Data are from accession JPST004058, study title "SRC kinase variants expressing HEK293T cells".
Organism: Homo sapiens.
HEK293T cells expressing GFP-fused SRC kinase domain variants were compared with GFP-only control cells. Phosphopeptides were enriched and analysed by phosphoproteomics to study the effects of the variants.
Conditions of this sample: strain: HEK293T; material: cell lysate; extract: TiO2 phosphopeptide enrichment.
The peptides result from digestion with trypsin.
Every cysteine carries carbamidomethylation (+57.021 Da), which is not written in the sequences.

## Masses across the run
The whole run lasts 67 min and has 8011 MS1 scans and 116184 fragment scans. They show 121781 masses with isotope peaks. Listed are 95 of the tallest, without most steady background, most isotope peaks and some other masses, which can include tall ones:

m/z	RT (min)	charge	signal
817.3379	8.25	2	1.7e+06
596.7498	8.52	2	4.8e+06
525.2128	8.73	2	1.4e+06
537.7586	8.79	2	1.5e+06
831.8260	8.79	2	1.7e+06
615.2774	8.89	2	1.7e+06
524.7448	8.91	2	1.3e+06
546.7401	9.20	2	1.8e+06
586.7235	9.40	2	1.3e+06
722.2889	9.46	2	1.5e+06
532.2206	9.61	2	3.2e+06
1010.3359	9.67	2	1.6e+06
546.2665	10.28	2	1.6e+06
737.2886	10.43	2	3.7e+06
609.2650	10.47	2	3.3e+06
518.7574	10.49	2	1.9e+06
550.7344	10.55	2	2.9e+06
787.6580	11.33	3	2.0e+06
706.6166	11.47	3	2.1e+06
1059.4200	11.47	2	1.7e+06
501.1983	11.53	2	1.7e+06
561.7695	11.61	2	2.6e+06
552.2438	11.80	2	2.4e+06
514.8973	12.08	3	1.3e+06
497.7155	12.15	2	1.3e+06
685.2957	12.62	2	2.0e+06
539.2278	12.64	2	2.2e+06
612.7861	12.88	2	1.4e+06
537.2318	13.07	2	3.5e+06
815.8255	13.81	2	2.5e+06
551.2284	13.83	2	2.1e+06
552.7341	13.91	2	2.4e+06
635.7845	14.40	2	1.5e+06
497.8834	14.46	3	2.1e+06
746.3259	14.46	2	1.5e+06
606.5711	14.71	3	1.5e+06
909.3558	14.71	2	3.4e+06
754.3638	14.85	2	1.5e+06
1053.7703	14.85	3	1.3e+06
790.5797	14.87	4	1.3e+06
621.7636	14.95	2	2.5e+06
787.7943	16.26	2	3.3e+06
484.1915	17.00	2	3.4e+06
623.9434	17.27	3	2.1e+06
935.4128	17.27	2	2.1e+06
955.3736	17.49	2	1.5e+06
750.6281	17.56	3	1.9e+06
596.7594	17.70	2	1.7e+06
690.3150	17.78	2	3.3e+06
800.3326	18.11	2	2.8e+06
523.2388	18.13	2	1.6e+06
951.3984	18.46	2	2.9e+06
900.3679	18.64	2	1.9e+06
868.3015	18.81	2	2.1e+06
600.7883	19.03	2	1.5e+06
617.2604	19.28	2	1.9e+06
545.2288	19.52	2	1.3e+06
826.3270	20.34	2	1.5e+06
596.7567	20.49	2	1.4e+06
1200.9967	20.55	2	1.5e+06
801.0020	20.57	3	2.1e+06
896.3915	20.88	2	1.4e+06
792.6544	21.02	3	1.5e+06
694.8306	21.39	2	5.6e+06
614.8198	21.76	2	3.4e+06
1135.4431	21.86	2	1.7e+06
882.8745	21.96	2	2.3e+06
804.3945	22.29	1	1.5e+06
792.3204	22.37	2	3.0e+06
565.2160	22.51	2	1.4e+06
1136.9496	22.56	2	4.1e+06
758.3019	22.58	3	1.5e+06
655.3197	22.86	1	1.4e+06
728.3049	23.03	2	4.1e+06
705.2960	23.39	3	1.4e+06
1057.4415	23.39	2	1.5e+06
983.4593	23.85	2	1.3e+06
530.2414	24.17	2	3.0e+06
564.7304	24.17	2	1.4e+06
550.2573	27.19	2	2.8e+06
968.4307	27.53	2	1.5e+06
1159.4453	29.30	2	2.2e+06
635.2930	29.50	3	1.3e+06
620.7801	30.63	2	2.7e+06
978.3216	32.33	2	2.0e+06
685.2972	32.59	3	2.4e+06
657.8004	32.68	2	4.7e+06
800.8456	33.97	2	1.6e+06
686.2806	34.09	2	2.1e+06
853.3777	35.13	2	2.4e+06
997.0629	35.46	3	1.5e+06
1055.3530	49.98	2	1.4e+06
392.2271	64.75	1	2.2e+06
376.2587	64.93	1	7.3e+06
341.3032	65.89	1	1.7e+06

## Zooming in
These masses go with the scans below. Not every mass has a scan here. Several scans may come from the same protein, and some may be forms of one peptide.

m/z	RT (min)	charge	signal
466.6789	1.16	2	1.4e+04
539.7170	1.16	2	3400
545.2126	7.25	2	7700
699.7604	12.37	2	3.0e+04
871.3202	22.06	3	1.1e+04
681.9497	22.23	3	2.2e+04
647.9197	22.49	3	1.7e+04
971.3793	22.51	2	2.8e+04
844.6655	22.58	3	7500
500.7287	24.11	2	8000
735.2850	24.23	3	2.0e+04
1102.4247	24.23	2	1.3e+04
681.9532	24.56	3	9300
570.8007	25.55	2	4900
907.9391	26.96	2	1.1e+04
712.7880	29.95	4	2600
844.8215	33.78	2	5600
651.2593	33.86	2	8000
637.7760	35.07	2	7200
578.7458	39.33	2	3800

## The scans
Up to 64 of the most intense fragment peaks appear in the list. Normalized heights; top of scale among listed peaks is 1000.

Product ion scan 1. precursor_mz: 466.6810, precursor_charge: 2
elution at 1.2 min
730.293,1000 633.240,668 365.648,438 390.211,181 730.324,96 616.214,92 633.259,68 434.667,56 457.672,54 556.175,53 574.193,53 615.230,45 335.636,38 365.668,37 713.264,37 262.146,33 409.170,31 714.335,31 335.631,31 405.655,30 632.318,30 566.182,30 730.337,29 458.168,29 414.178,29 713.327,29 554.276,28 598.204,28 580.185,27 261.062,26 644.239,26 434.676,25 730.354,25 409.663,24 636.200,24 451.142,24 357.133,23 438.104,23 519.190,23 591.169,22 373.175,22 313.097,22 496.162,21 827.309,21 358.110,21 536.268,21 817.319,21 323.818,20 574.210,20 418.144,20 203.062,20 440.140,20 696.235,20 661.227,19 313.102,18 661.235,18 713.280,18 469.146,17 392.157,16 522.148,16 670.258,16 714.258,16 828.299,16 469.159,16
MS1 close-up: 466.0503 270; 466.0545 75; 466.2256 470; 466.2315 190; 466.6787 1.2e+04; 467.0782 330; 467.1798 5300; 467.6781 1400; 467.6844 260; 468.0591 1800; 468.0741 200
Fragment annotation:
| m/z | ion |
|---|---|
| 262.146 | y(2) |
| 357.133 | y(5)-NH3²⁺ |
| 365.648 | y(5)²⁺ |
| 390.211 | y(3) |
| 409.170 | y(6)²⁺ |
| 457.672 | prec-H2O²⁺ |
| 458.168 | prec-NH3²⁺ |
| 469.146 | PY(ph)Q internal |
| 615.230 | y(4)-H2O |
| 616.214 | y(4)-NH3 |
| 633.240 | y(4) |
| 713.264 | y(5)-NH3 |
| 730.293 | y(5) |
| 817.319 | y(6) |
Possible peptides:
1. DSPY(ph)QSR - 99%
Source protein: Serine/arginine-rich splicing factor 9 (SRSF9, Q13242)

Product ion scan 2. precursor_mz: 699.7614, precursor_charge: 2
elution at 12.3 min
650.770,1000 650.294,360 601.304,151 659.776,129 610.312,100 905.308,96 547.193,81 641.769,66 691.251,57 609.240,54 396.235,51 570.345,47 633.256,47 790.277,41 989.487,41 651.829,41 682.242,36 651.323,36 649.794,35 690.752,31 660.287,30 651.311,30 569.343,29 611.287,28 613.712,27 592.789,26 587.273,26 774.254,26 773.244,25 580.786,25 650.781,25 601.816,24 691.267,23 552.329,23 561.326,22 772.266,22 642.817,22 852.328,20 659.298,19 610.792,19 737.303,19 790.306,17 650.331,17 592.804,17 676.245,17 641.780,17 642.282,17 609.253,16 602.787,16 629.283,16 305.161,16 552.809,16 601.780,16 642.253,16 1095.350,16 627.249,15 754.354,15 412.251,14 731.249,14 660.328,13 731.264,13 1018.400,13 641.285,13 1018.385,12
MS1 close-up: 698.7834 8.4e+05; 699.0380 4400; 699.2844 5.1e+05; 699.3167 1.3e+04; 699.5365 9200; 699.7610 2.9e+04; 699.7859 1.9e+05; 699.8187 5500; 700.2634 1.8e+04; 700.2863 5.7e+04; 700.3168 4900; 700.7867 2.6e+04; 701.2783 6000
Fragment annotation:
| m/z | ion |
|---|---|
| 396.235 | b(4)-H3PO4 |
| 547.193 | y(3) |
| 609.240 | b(5) |
| 650.770 | prec-H3PO4²⁺ |
| 690.752 | prec-H2O²⁺ |
| 691.251 | prec-NH3²⁺ |
| 737.303 | b(6) |
| 754.354 | b(7)-H3PO4 |
| 772.266 | y(5)-H2O |
| 773.244 | y(5)-NH3 |
| 774.254 | y(5)-NH3+i |
| 790.277 | y(5) |
| 852.328 | b(7) |
| 905.308 | y(6) |
| 1018.385 | y(7) |
| 1095.350 | b(8) |
Possible peptides:
1. GRS(ph)IDQDY(ph)ER - 99%
Source protein: Tight junction protein 2 (TJP2, Q9UDY2)

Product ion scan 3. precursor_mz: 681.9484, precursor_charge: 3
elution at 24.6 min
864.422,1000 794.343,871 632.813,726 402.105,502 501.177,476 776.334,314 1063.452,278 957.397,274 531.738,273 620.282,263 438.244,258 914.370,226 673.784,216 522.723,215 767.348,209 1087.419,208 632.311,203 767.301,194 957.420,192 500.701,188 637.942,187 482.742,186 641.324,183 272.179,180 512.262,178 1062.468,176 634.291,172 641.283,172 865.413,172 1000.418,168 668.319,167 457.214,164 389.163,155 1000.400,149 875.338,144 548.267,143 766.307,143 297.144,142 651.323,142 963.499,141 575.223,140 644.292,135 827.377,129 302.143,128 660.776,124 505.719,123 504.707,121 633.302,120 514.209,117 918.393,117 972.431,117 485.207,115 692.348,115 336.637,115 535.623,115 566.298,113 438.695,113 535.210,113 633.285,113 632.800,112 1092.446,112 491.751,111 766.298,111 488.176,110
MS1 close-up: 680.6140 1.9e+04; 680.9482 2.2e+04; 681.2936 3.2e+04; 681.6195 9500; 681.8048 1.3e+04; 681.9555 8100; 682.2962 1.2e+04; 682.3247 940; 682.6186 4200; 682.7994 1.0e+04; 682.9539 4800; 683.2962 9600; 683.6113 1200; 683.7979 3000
Fragment annotation:
| m/z | ion |
|---|---|
| 389.163 | b(7)-NH3²⁺ |
| 402.105 | FSS(ph) internal |
| 457.214 | b(4) |
| 500.701 | y(8)²⁺ |
| 512.262 | y(4) |
| 514.209 | b(9)-NH3²⁺ |
| 522.723 | b(9)²⁺ |
| 535.210 | y(9)-H2O²⁺ |
| 620.282 | b(5) |
| 668.319 | y(6)-H3PO4 |
| 766.298 | y(6) |
| 776.334 | b(7)-H2O |
| 794.343 | b(7) |
| 875.338 | b(15)-NH3²⁺ |
| 957.397 | b(8) |
| 1000.400 | y(8) |
| 1087.419 | y(9) |
Possible peptides:
1. GRENYSSYSSFSS(ph)PHMK - 70%
2. GRENYSSYSSFS(ph)SPHMK - 10%
Localization is not certain.
Source protein: DBIRD complex subunit ZNF326 (ZNF326, Q5BKZ1)

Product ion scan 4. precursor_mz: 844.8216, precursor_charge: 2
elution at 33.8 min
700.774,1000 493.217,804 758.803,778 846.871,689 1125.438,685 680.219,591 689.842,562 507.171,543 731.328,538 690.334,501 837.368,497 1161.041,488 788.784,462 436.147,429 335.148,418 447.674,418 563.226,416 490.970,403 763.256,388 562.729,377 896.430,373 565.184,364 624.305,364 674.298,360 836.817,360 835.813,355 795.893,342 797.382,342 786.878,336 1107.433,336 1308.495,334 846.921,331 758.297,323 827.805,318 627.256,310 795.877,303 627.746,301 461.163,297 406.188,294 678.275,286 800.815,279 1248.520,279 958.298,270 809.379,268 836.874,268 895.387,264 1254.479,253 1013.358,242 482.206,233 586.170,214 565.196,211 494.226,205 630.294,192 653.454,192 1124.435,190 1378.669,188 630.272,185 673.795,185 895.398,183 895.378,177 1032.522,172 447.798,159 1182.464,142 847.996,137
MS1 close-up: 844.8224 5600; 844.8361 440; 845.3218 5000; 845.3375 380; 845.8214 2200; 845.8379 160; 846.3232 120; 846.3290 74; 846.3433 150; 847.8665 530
Fragment annotation:
| m/z | ion |
|---|---|
| 335.148 | y(2) |
| 406.188 | y(3) |
| 436.147 | b(3) |
| 493.217 | y(4) |
| 507.171 | DFED internal |
| 562.729 | y(9)²⁺ |
| 563.226 | y(9)²⁺+i |
| 565.196 | b(4) |
| 627.256 | y(10)²⁺ |
| 630.272 | y(5) |
| 680.219 | b(5) |
| 700.774 | y(11)²⁺ |
| 731.328 | y(6) |
| 758.297 | y(12)²⁺ |
| 835.813 | prec-H2O²⁺ |
| 958.298 | b(7) |
| 1107.433 | y(9)-NH3 |
| 1124.435 | y(9) |
Possible peptides:
1. (ac)-MDFEDDYTHSACR - 99%
Source protein: DBIRD complex subunit ZNF326 (ZNF326, Q5BKZ1)

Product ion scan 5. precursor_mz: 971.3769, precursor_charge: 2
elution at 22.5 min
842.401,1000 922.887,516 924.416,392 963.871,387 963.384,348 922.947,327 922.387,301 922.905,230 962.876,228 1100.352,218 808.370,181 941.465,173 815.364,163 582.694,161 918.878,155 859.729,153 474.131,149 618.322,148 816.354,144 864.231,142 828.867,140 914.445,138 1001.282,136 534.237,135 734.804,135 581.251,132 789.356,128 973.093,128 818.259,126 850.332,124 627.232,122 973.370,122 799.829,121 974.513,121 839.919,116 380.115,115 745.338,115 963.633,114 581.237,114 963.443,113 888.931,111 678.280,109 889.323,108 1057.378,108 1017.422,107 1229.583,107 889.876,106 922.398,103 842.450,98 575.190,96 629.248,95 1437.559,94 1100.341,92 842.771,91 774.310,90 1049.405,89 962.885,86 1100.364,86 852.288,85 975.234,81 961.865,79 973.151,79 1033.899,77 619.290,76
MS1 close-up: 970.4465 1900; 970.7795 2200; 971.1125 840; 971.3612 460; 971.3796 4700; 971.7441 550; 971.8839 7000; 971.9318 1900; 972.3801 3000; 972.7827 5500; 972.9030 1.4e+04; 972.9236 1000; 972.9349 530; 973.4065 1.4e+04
Fragment annotation:
| m/z | ion |
|---|---|
| 474.131 | b(3) |
| 627.232 | FY(ph)HV internal |
| 734.804 | y(12)²⁺ |
| 745.338 | y(7) |
| 842.401 | y(8) |
| 864.231 | b(5) |
| 889.323 | b(14)-H2O²⁺ |
| 922.387 | prec-H3PO4²⁺ |
| 922.887 | prec-H3PO4²⁺+i |
| 941.465 | y(9) |
| 962.876 | prec-NH3²⁺ |
| 963.384 | prec-NH3²⁺+i |
| 1001.282 | b(6) |
| 1100.352 | b(7) |
Possible peptides:
1. Y(ph)TEFY(ph)HVPTHSDASK - 85%
Source protein: PDZ and LIM domain protein 5 (PDLIM5, Q96HC4)

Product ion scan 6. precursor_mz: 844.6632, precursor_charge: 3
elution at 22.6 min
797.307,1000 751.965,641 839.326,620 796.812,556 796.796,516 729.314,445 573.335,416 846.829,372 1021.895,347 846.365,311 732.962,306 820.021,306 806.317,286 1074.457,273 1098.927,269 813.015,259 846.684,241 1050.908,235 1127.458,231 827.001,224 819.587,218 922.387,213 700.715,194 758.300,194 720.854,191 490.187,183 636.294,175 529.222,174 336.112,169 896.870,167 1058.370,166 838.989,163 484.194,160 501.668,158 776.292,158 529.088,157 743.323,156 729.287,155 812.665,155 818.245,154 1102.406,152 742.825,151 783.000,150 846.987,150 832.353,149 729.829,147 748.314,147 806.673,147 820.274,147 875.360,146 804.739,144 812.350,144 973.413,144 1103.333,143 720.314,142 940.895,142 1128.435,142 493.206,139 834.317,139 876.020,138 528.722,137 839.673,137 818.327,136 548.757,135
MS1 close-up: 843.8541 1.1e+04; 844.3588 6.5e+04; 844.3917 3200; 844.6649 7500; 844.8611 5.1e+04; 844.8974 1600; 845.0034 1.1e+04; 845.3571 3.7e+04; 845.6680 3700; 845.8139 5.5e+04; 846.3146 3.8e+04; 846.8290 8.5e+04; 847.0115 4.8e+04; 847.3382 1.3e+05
Fragment annotation:
| m/z | ion |
|---|---|
| 490.187 | b(5) |
| 751.965 | y(21)³⁺ |
| 797.307 | b(8) |
| 806.317 | y(22)³⁺ |
| 838.989 | prec-NH3³⁺ |
| 1021.895 | y(18)²⁺ |
| 1058.370 | b(19)²⁺ |
| 1098.927 | y(20)²⁺ |
| 1127.458 | y(21)²⁺ |
Possible peptides:
1. DYGPGSYGGMDRDY(ph)GHGSYGGQR - 25%
2. DYGPGSY(ph)GGMDRDYGHGSYGGQR - 20%
3. DYGPGSYGGMDRDYGHGSY(ph)GGQR - 10%
Localization is not certain.
Source protein: DBIRD complex subunit ZNF326 (ZNF326, Q5BKZ1), if the peptide is right

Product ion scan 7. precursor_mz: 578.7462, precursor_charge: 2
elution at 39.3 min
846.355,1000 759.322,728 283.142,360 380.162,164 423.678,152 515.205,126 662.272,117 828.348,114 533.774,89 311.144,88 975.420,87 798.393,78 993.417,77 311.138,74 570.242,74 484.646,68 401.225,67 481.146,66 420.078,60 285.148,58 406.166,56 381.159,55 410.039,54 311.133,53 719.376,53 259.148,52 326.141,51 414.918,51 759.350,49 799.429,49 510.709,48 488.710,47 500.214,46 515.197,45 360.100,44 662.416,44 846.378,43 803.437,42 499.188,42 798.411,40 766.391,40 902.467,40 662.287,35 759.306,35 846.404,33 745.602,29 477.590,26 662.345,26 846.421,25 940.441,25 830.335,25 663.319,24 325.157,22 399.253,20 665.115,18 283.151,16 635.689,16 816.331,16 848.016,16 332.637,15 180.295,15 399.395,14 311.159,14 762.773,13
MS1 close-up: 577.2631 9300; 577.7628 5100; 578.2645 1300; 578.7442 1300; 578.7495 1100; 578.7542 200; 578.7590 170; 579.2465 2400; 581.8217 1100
Fragment annotation:
| m/z | ion |
|---|---|
| 283.142 | a(2) |
| 311.138 | b(2) |
| 380.162 | y(5)²⁺ |
| 423.678 | y(6)²⁺ |
| 488.710 | y(7)-NH3²⁺ |
| 515.205 | y(3) |
| 570.242 | prec-NH3²⁺ |
| 662.272 | y(4) |
| 759.322 | y(5) |
| 798.393 | b(6) |
| 828.348 | y(6)-H2O |
| 846.355 | y(6) |
| 975.420 | y(7)-H2O |
| 993.417 | y(7) |
Possible peptides:
1. YFSPFRPY(ph) - 99%
Source protein: Serine/arginine-rich splicing factor 9 (SRSF9, Q13242)

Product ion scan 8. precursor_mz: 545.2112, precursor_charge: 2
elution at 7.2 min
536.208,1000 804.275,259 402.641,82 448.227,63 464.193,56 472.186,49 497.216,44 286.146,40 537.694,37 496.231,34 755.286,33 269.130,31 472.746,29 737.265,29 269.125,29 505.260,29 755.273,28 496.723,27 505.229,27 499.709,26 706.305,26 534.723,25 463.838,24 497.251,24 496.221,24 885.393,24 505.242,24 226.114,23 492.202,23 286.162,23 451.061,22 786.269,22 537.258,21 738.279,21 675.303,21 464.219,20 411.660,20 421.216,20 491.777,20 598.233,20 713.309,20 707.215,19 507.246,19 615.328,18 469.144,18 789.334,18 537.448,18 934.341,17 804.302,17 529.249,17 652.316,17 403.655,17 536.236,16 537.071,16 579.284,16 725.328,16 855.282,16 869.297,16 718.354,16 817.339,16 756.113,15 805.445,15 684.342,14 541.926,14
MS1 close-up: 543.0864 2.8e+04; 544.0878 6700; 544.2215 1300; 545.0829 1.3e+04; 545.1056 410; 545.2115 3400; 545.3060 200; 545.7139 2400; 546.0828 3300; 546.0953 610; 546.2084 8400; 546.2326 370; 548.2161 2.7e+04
Fragment annotation:
| m/z | ion |
|---|---|
| 269.125 | b(2)-NH3 |
| 286.146 | b(2) |
| 402.641 | y(5)²⁺ |
| 464.193 | y(3) |
| 472.186 | y(6)-NH3²⁺ |
| 496.221 | prec-H3PO4²⁺ |
| 496.723 | prec-H3PO4²⁺+i |
| 536.208 | prec-H2O²⁺ |
| 707.215 | y(4) |
| 737.265 | b(5)-H2O |
| 755.273 | b(5) |
| 786.269 | y(5)-H2O |
| 804.275 | y(5) |
Possible peptides:
1. ERPY(ph)ECR - 95%
Source protein: Zinc finger protein 551 (ZNF551, Q7Z340) (or a close relative)

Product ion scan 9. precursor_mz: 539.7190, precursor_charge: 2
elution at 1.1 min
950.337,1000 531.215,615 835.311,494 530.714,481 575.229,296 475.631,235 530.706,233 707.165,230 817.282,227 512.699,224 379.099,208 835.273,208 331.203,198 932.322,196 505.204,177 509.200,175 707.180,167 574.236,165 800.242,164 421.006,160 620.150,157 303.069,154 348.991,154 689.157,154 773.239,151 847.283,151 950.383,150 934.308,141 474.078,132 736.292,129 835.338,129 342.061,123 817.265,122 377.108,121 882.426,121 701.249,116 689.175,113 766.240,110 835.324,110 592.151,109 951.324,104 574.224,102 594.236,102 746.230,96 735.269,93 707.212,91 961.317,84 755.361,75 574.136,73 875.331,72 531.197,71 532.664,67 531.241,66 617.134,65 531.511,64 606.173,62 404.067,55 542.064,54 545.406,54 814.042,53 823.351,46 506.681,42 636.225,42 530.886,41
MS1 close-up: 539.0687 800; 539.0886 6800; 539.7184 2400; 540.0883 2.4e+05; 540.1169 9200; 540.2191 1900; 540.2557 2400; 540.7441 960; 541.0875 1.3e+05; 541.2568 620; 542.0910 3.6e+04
Fragment annotation:
| m/z | ion |
|---|---|
| 331.203 | y(3) |
| 505.204 | b(4) |
| 530.714 | prec-H2O²⁺ |
| 531.197 | prec-NH3²⁺ |
| 531.215 | prec-H2O²⁺+i |
| 574.224 | y(4) |
| 592.151 | TCY(ph)S internal |
| 817.265 | b(6)-H2O |
| 817.282 | y(6)-H2O |
| 835.273 | b(6) |
| 835.311 | y(6) |
| 932.322 | b(7) |
| 950.337 | y(7) |
Possible peptides:
1. KDTCY(ph)SPK - 99%
Source protein: CD2-associated protein (CD2AP, Q9Y5K6)

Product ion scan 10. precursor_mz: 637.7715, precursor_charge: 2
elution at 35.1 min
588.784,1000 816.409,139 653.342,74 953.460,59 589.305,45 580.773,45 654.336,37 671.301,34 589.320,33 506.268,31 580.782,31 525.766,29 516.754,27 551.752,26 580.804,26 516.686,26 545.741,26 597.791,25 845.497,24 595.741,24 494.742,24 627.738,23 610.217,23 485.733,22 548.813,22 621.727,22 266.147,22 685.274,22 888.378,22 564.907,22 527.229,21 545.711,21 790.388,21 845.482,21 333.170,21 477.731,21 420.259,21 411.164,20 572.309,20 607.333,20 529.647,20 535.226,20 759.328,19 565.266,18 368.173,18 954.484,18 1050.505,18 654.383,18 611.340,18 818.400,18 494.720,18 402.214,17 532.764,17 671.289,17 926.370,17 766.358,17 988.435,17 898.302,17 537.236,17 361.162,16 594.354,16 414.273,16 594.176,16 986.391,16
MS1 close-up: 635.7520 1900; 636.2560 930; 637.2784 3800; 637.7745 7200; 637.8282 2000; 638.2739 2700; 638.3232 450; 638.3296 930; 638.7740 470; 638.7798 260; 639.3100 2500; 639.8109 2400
Fragment annotation:
| m/z | ion |
|---|---|
| 361.162 | b(4)-H3PO4 |
| 402.214 | y(3)-NH3 |
| 506.268 | y(4) |
| 516.754 | y(8)-H2O²⁺ |
| 525.766 | y(8)²⁺ |
| 535.226 | HYFS internal |
| 588.784 | prec-H3PO4²⁺ |
| 653.342 | y(5) |
| 671.289 | b(6)-H3PO4 |
| 816.409 | y(6) |
| 953.460 | y(7) |
| 1050.505 | y(8) |
Possible peptides:
1. GS(ph)PHYFSPFR - 99%
Source protein: Serine/arginine-rich splicing factor 9 (SRSF9, Q13242)

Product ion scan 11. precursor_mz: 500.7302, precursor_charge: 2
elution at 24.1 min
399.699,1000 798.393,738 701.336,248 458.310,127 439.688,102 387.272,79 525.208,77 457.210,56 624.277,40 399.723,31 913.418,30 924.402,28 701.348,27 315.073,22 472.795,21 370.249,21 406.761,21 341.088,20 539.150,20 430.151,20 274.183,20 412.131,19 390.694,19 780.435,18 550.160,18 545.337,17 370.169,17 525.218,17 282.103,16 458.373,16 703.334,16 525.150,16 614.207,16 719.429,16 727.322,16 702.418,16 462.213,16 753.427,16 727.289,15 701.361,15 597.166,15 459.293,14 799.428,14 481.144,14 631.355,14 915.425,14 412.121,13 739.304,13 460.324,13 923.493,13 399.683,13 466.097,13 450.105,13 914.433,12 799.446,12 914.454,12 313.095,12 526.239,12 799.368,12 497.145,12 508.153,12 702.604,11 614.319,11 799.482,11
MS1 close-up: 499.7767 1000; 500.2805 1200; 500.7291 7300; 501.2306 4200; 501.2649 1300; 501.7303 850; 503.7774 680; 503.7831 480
Fragment annotation:
| m/z | ion |
|---|---|
| 274.183 | y(2) |
| 282.103 | b(3)-H2O |
| 313.095 | PY(ph)-CO internal |
| 315.073 | Y(ph)A internal |
| 341.088 | PY(ph) internal |
| 370.249 | y(3)-NH3 |
| 387.272 | y(3) |
| 399.699 | y(6)²⁺ |
| 457.210 | y(7)²⁺ |
| 458.310 | y(4) |
| 525.208 | PY(ph)AL internal |
| 624.277 | PY(ph)ALV internal |
| 701.336 | y(5) |
| 798.393 | y(6) |
| 913.418 | y(7) |
Possible peptides:
1. SDPY(ph)ALVR - 99%
Source protein: Extended synaptotagmin-1 (ESYT1, Q9BSJ8)

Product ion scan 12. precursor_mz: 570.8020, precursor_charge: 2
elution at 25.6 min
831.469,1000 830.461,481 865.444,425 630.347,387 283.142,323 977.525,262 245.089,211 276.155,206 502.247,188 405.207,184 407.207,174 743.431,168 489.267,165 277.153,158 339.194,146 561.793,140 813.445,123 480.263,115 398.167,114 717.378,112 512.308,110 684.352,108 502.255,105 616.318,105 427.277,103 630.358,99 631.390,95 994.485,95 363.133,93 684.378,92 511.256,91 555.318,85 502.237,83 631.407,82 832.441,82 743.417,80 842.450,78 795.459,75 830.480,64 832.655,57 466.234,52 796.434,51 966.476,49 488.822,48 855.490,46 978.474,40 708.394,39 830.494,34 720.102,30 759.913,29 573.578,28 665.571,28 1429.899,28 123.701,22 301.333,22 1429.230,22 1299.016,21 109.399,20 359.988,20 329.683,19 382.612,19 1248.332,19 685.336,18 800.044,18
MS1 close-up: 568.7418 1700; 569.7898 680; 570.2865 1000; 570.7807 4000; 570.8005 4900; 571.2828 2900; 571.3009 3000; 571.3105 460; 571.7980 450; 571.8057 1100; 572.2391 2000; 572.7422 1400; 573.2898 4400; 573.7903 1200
Fragment annotation:
| m/z | ion |
|---|---|
| 276.155 | y(2) |
| 283.142 | a(2) |
| 398.167 | b(3) |
| 480.263 | y(8)-H2O²⁺ |
| 489.267 | y(8)²⁺ |
| 502.255 | y(4) |
| 511.256 | b(4) |
| 561.793 | prec-H2O²⁺ |
| 630.347 | y(5) |
| 743.431 | y(6) |
| 813.445 | y(7)-NH3 |
| 830.461 | y(7) |
| 865.444 | b(7) |
| 977.525 | y(8) |
| 994.485 | b(8) |
Possible peptides:
1. YFSLKPEEK - 99%
Source protein: CD2-associated protein (CD2AP, Q9Y5K6)

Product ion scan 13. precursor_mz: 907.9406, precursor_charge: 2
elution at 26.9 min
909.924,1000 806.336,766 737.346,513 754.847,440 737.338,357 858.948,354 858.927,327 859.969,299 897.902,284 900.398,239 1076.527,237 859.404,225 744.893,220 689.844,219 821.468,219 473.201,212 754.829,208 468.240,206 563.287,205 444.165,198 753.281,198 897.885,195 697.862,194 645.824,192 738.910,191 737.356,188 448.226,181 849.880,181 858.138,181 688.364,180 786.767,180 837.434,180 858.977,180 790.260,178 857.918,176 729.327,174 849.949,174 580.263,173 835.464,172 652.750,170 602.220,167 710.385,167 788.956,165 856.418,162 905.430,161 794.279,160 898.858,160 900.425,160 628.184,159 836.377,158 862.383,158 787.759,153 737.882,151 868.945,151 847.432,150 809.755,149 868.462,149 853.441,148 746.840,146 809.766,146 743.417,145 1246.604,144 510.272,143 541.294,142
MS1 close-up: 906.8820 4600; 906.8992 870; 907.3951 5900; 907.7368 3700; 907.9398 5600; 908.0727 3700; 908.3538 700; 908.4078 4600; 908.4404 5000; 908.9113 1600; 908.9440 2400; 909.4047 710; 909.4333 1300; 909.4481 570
Fragment annotation:
| m/z | ion |
|---|---|
| 688.364 | y(13)-H3PO4²⁺ |
| 710.385 | b(7) |
| 737.338 | y(13)²⁺ |
| 744.893 | y(14)-H3PO4²⁺ |
| 847.432 | b(8) |
| 858.948 | prec-H3PO4²⁺ |
| 1076.527 | b(10) |
| 1246.604 | b(12)-H3PO4 |
Possible peptides:
1. DILPAAEHQTTS(ph)PVQK - 70%
2. DILPAAEHQTT(ph)SPVQK - 10%
3. DILPAAEHQT(ph)TSPVQK - 5%
Localization is not certain.
Source protein: Zinc finger protein 551 (ZNF551, Q7Z340)

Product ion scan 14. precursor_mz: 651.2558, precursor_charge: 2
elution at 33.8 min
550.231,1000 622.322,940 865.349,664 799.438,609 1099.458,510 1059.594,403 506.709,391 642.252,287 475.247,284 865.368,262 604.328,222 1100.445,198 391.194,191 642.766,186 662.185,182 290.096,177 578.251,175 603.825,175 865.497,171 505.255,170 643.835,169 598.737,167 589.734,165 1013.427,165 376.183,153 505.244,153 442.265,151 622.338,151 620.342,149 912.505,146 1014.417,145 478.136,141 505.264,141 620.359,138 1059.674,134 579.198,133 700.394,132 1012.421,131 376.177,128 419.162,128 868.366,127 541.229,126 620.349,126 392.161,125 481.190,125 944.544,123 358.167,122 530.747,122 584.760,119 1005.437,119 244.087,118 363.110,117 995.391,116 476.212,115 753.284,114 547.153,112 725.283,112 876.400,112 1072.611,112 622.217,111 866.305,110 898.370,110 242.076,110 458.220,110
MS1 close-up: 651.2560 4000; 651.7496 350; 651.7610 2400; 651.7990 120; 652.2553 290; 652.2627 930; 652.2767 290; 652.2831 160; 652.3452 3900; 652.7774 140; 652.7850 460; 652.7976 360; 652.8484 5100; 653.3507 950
Fragment annotation:
| m/z | ion |
|---|---|
| 290.096 | b(3) |
| 358.167 | y(3)-H2O |
| 376.183 | y(3) |
| 419.162 | b(4)-H2O |
| 458.220 | y(4)-NH3 |
| 475.247 | y(4) |
| 476.212 | FVDN internal |
| 478.136 | SFY(ph) internal |
| 506.709 | y(7)²⁺ |
| 541.229 | y(8)-H2O²⁺ |
| 550.231 | y(8)²⁺ |
| 598.737 | y(9)-H2O²⁺ |
| 622.322 | y(5) |
| 642.252 | prec-H2O²⁺ |
| 662.185 | b(5)-H2O |
| 865.349 | y(6) |
| 995.391 | y(7)-NH3 |
| 1012.421 | y(7) |
| 1013.427 | y(7)+i |
| 1099.458 | y(8) |
Possible peptides:
1. SDSFY(ph)FVDNK - 99%
Source protein: Protein unc-119 homolog B (UNC119B, A6NIH7)

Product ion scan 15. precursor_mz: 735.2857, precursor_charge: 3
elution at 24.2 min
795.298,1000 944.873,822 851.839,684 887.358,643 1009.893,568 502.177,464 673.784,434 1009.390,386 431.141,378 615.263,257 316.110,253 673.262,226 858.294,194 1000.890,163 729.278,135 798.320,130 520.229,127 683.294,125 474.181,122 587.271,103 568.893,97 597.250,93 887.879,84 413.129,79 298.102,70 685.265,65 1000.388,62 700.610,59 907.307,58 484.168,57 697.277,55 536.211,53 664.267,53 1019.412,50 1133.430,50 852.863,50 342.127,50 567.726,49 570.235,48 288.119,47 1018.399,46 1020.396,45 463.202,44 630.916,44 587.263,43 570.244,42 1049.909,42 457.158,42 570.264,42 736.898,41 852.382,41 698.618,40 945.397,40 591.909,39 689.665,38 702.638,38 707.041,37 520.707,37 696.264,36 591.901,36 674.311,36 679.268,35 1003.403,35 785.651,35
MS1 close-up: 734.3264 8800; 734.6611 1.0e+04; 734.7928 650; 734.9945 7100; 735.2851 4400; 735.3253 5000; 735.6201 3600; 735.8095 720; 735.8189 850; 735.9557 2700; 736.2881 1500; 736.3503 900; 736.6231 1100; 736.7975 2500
Fragment annotation:
| m/z | ion |
|---|---|
| 288.119 | a(3) |
| 298.102 | b(3)-H2O |
| 316.110 | b(3) |
| 413.129 | b(4)-H2O |
| 431.141 | b(4) |
| 457.158 | Y(ph)GR internal |
| 474.181 | a(5) |
| 484.168 | b(5)-H2O |
| 502.177 | b(5) |
| 520.229 | y(4) |
| 536.211 | b(9)²⁺ |
| 570.244 | IY(ph)GR internal |
| 587.271 | a(6) |
| 597.250 | b(6)-H2O |
| 615.263 | b(6) |
| 673.262 | y(16)³⁺ |
| 673.784 | y(11)²⁺ |
| 683.294 | y(5) |
| 729.278 | prec-H2O³⁺ |
| 795.298 | y(12)²⁺ |
| 798.320 | y(6) |
| 851.839 | y(13)²⁺ |
| 858.294 | b(7) |
| 887.358 | y(14)²⁺ |
| 944.873 | y(15)²⁺ |
| 1000.388 | y(8)-H2O |
| 1000.890 | y(16)-NH3²⁺ |
| 1009.390 | y(16)²⁺ |
| 1009.893 | y(16)²⁺+i |
| 1018.399 | y(8) |
| 1133.430 | y(9) |
Possible peptides:
1. DAEDAIY(ph)GRN(deam)GYDYGQCR - 90%
Source protein: Serine/arginine-rich splicing factor 9 (SRSF9, Q13242)

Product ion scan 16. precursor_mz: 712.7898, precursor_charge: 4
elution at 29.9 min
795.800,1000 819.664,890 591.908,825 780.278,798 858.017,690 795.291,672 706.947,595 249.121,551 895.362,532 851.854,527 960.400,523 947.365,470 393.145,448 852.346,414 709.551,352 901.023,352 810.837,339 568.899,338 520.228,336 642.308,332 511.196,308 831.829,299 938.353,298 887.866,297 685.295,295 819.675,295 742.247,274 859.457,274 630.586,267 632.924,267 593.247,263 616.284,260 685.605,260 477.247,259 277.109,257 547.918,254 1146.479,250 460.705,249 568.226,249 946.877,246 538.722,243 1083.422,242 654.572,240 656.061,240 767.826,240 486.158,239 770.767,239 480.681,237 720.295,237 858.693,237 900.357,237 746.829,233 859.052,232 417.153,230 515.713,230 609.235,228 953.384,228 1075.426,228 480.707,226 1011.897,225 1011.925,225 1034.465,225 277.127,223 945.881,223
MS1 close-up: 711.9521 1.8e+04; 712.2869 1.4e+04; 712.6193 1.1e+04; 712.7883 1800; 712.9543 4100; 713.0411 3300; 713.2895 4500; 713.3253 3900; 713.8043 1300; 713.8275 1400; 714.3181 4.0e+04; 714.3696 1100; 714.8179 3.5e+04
Fragment annotation: none made
Possible peptides: unknown

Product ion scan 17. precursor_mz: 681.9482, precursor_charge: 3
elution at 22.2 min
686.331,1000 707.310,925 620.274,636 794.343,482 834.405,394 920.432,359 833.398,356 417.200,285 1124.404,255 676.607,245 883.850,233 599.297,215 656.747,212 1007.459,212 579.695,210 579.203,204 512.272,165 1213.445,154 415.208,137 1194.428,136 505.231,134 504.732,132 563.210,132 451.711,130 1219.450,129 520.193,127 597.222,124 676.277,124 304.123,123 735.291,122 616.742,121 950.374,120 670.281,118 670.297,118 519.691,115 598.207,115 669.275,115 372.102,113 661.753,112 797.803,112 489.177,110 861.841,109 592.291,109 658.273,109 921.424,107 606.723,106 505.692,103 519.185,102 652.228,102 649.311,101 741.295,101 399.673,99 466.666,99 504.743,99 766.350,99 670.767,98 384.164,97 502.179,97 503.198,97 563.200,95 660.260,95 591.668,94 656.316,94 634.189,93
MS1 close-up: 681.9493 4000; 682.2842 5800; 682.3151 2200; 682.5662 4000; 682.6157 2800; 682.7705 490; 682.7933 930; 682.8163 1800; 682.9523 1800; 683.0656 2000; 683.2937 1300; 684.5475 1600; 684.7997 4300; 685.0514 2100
Fragment annotation:
| m/z | ion |
|---|---|
| 415.208 | y(3) |
| 417.200 | y(7)²⁺ |
| 451.711 | y(8)-H2O²⁺ |
| 512.272 | y(4) |
| 519.185 | b(8)²⁺ |
| 519.691 | b(8)²⁺+i |
| 520.193 | b(8)²⁺+2i |
| 597.222 | b(10)-H2O²⁺ |
| 599.297 | y(5) |
| 616.742 | y(10)-H2O²⁺ |
| 620.274 | b(5) |
| 660.260 | y(11)-H2O²⁺ |
| 669.275 | y(11)²⁺ |
| 676.277 | prec-NH3³⁺ |
| 676.607 | prec-NH3³⁺+i |
| 686.331 | y(6) |
| 707.310 | b(6) |
| 766.350 | a(7) |
| 794.343 | b(7) |
| 833.398 | y(7) |
| 883.850 | b(15)²⁺ |
| 920.432 | y(8) |
| 1007.459 | y(9) |
| 1124.404 | b(9) |
| 1194.428 | b(10)-NH3 |
Possible peptides:
1. GRENYSSY(ph)SSFSSPHMK - 90%
2. GRENYSS(ph)YSSFSSPHMK - 5%
Localization is not certain.
Source protein: DBIRD complex subunit ZNF326 (ZNF326, Q5BKZ1)

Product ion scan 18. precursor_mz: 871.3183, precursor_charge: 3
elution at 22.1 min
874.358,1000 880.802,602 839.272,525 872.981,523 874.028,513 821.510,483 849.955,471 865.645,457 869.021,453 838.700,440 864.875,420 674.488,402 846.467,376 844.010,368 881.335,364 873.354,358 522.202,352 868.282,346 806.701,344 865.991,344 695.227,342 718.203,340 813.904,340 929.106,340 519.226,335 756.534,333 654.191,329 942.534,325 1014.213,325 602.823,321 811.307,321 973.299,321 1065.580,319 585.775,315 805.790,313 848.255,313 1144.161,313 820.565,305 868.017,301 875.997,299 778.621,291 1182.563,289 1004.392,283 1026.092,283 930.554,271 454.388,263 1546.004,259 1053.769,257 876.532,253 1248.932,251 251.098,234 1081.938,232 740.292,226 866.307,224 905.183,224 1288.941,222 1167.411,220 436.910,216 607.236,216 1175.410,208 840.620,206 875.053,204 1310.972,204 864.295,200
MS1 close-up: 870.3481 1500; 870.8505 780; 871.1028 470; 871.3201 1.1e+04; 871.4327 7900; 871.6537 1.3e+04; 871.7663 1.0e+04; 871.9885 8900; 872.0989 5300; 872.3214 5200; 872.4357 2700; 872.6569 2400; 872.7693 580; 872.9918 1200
Fragment annotation:
| m/z | ion |
|---|---|
| 251.098 | a(2) |
| 740.292 | b(7) |
| 778.621 | y(21)³⁺ |
| 805.790 | y(13)-NH3²⁺ |
| 865.645 | prec-NH3³⁺ |
| 1167.411 | y(21)²⁺ |
| 1248.932 | y(22)²⁺ |
Possible peptides:
1. DYGPGSYGGMDRDY(ph)GHGSY(ph)GGQR - 15%
2. DYGPGSY(ph)GGMDRDY(ph)GHGSYGGQR - 10%
3. DYGPGSY(ph)GGMDRDYGHGSY(ph)GGQR - 5%
4. DYGPGSYGGMDRDY(ph)GHGS(ph)YGGQR - 5%
Localization is not certain.
Source protein: DBIRD complex subunit ZNF326 (ZNF326, Q5BKZ1), if the peptide is right

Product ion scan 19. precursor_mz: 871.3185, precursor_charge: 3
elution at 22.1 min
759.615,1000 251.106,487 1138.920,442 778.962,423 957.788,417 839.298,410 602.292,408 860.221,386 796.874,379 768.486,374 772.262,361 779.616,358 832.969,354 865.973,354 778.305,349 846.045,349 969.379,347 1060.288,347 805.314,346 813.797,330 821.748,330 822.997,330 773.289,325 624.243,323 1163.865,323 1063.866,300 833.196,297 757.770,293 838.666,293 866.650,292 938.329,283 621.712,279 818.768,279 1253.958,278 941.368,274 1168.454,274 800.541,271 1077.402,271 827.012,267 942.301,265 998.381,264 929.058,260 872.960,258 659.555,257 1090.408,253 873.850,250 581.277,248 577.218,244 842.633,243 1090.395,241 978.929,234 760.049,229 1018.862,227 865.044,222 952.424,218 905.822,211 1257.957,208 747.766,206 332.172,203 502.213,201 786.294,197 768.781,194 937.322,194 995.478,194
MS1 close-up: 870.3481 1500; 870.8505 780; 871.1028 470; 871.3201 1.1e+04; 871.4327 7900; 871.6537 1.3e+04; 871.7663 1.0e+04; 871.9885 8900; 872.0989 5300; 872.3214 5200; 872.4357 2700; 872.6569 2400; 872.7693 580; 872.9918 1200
Fragment annotation:
| m/z | ion |
|---|---|
| 251.106 | a(2) |
| 759.615 | y(20)³⁺ |
| 786.294 | y(7)-H2O |
| 838.666 | prec-H3PO4³⁺ |
| 941.368 | y(8) |
| 998.381 | y(9) |
| 1090.395 | y(19)²⁺ |
| 1138.920 | y(20)²⁺ |
Possible peptides:
1. DYGPGSY(ph)GGMDRDYGHGSY(ph)GGQR - 30%
2. DYGPGSYGGMDRDY(ph)GHGSY(ph)GGQR - 10%
3. DYGPGSY(ph)GGMDRDYGHGS(ph)YGGQR - 10%
Localization is not certain.
Source protein: DBIRD complex subunit ZNF326 (ZNF326, Q5BKZ1), if the peptide is right

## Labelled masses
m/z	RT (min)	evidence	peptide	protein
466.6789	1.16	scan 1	DSPY(ph)QSR	SRSF9
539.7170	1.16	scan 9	KDTCY(ph)SPK	CD2AP
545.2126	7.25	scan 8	ERPY(ph)ECR	ZNF551 (or a close relative)
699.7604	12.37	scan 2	GRS(ph)IDQDY(ph)ER	TJP2
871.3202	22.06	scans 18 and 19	DYGPGSY(ph)GGMDRDYGHGSY(ph)GGQR (only a guess)	ZNF326, if the peptide is right
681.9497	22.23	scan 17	GRENYSSY(ph)SSFSSPHMK (site uncertain)	ZNF326
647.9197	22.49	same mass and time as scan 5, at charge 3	Y(ph)TEFY(ph)HVPTHSDASK	PDLIM5
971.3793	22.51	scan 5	Y(ph)TEFY(ph)HVPTHSDASK	PDLIM5
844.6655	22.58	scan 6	DYGPGSYGGMDRDY(ph)GHGSYGGQR (only a guess)	ZNF326, if the peptide is right
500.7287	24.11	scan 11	SDPY(ph)ALVR	ESYT1
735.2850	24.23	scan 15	DAEDAIY(ph)GRN(deam)GYDYGQCR	SRSF9
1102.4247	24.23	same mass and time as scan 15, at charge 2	DAEDAIY(ph)GRN(deam)GYDYGQCR	SRSF9
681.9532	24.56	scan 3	GRENYSSYSSFSS(ph)PHMK (site uncertain)	ZNF326
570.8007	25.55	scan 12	YFSLKPEEK	CD2AP
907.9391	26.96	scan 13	DILPAAEHQTTS(ph)PVQK (site uncertain)	ZNF551
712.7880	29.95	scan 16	unknown	-
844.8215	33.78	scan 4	(ac)-MDFEDDYTHSACR	ZNF326
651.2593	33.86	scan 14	SDSFY(ph)FVDNK	UNC119B
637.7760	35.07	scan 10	GS(ph)PHYFSPFR	SRSF9
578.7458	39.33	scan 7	YFSPFRPY(ph)	SRSF9

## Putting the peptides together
- Scans 1, 7, 10 and 15: 4 peptides of Serine/arginine-rich splicing factor 9 (SRSF9, Q13242). These scans cover residues 64-81 and 203-221 of its 221 residues.
- Scans 3, 4 and 17: 2 peptides of DBIRD complex subunit ZNF326 (ZNF326, Q5BKZ1). These scans cover residues 1-13 and 150-166 of its 582 residues. Scans 6, 18 and 19 may belong here too.
- Scans 8 and 13: 2 peptides of Zinc finger protein 551 (ZNF551, Q7Z340). These scans cover residues 115-130 and 444-450 of its 670 residues. 1 of the peptides could also come from a close relative.
- Scans 9 and 12: 2 peptides of CD2-associated protein (CD2AP, Q9Y5K6). These scans cover residues 361-369 and 537-544 of its 639 residues.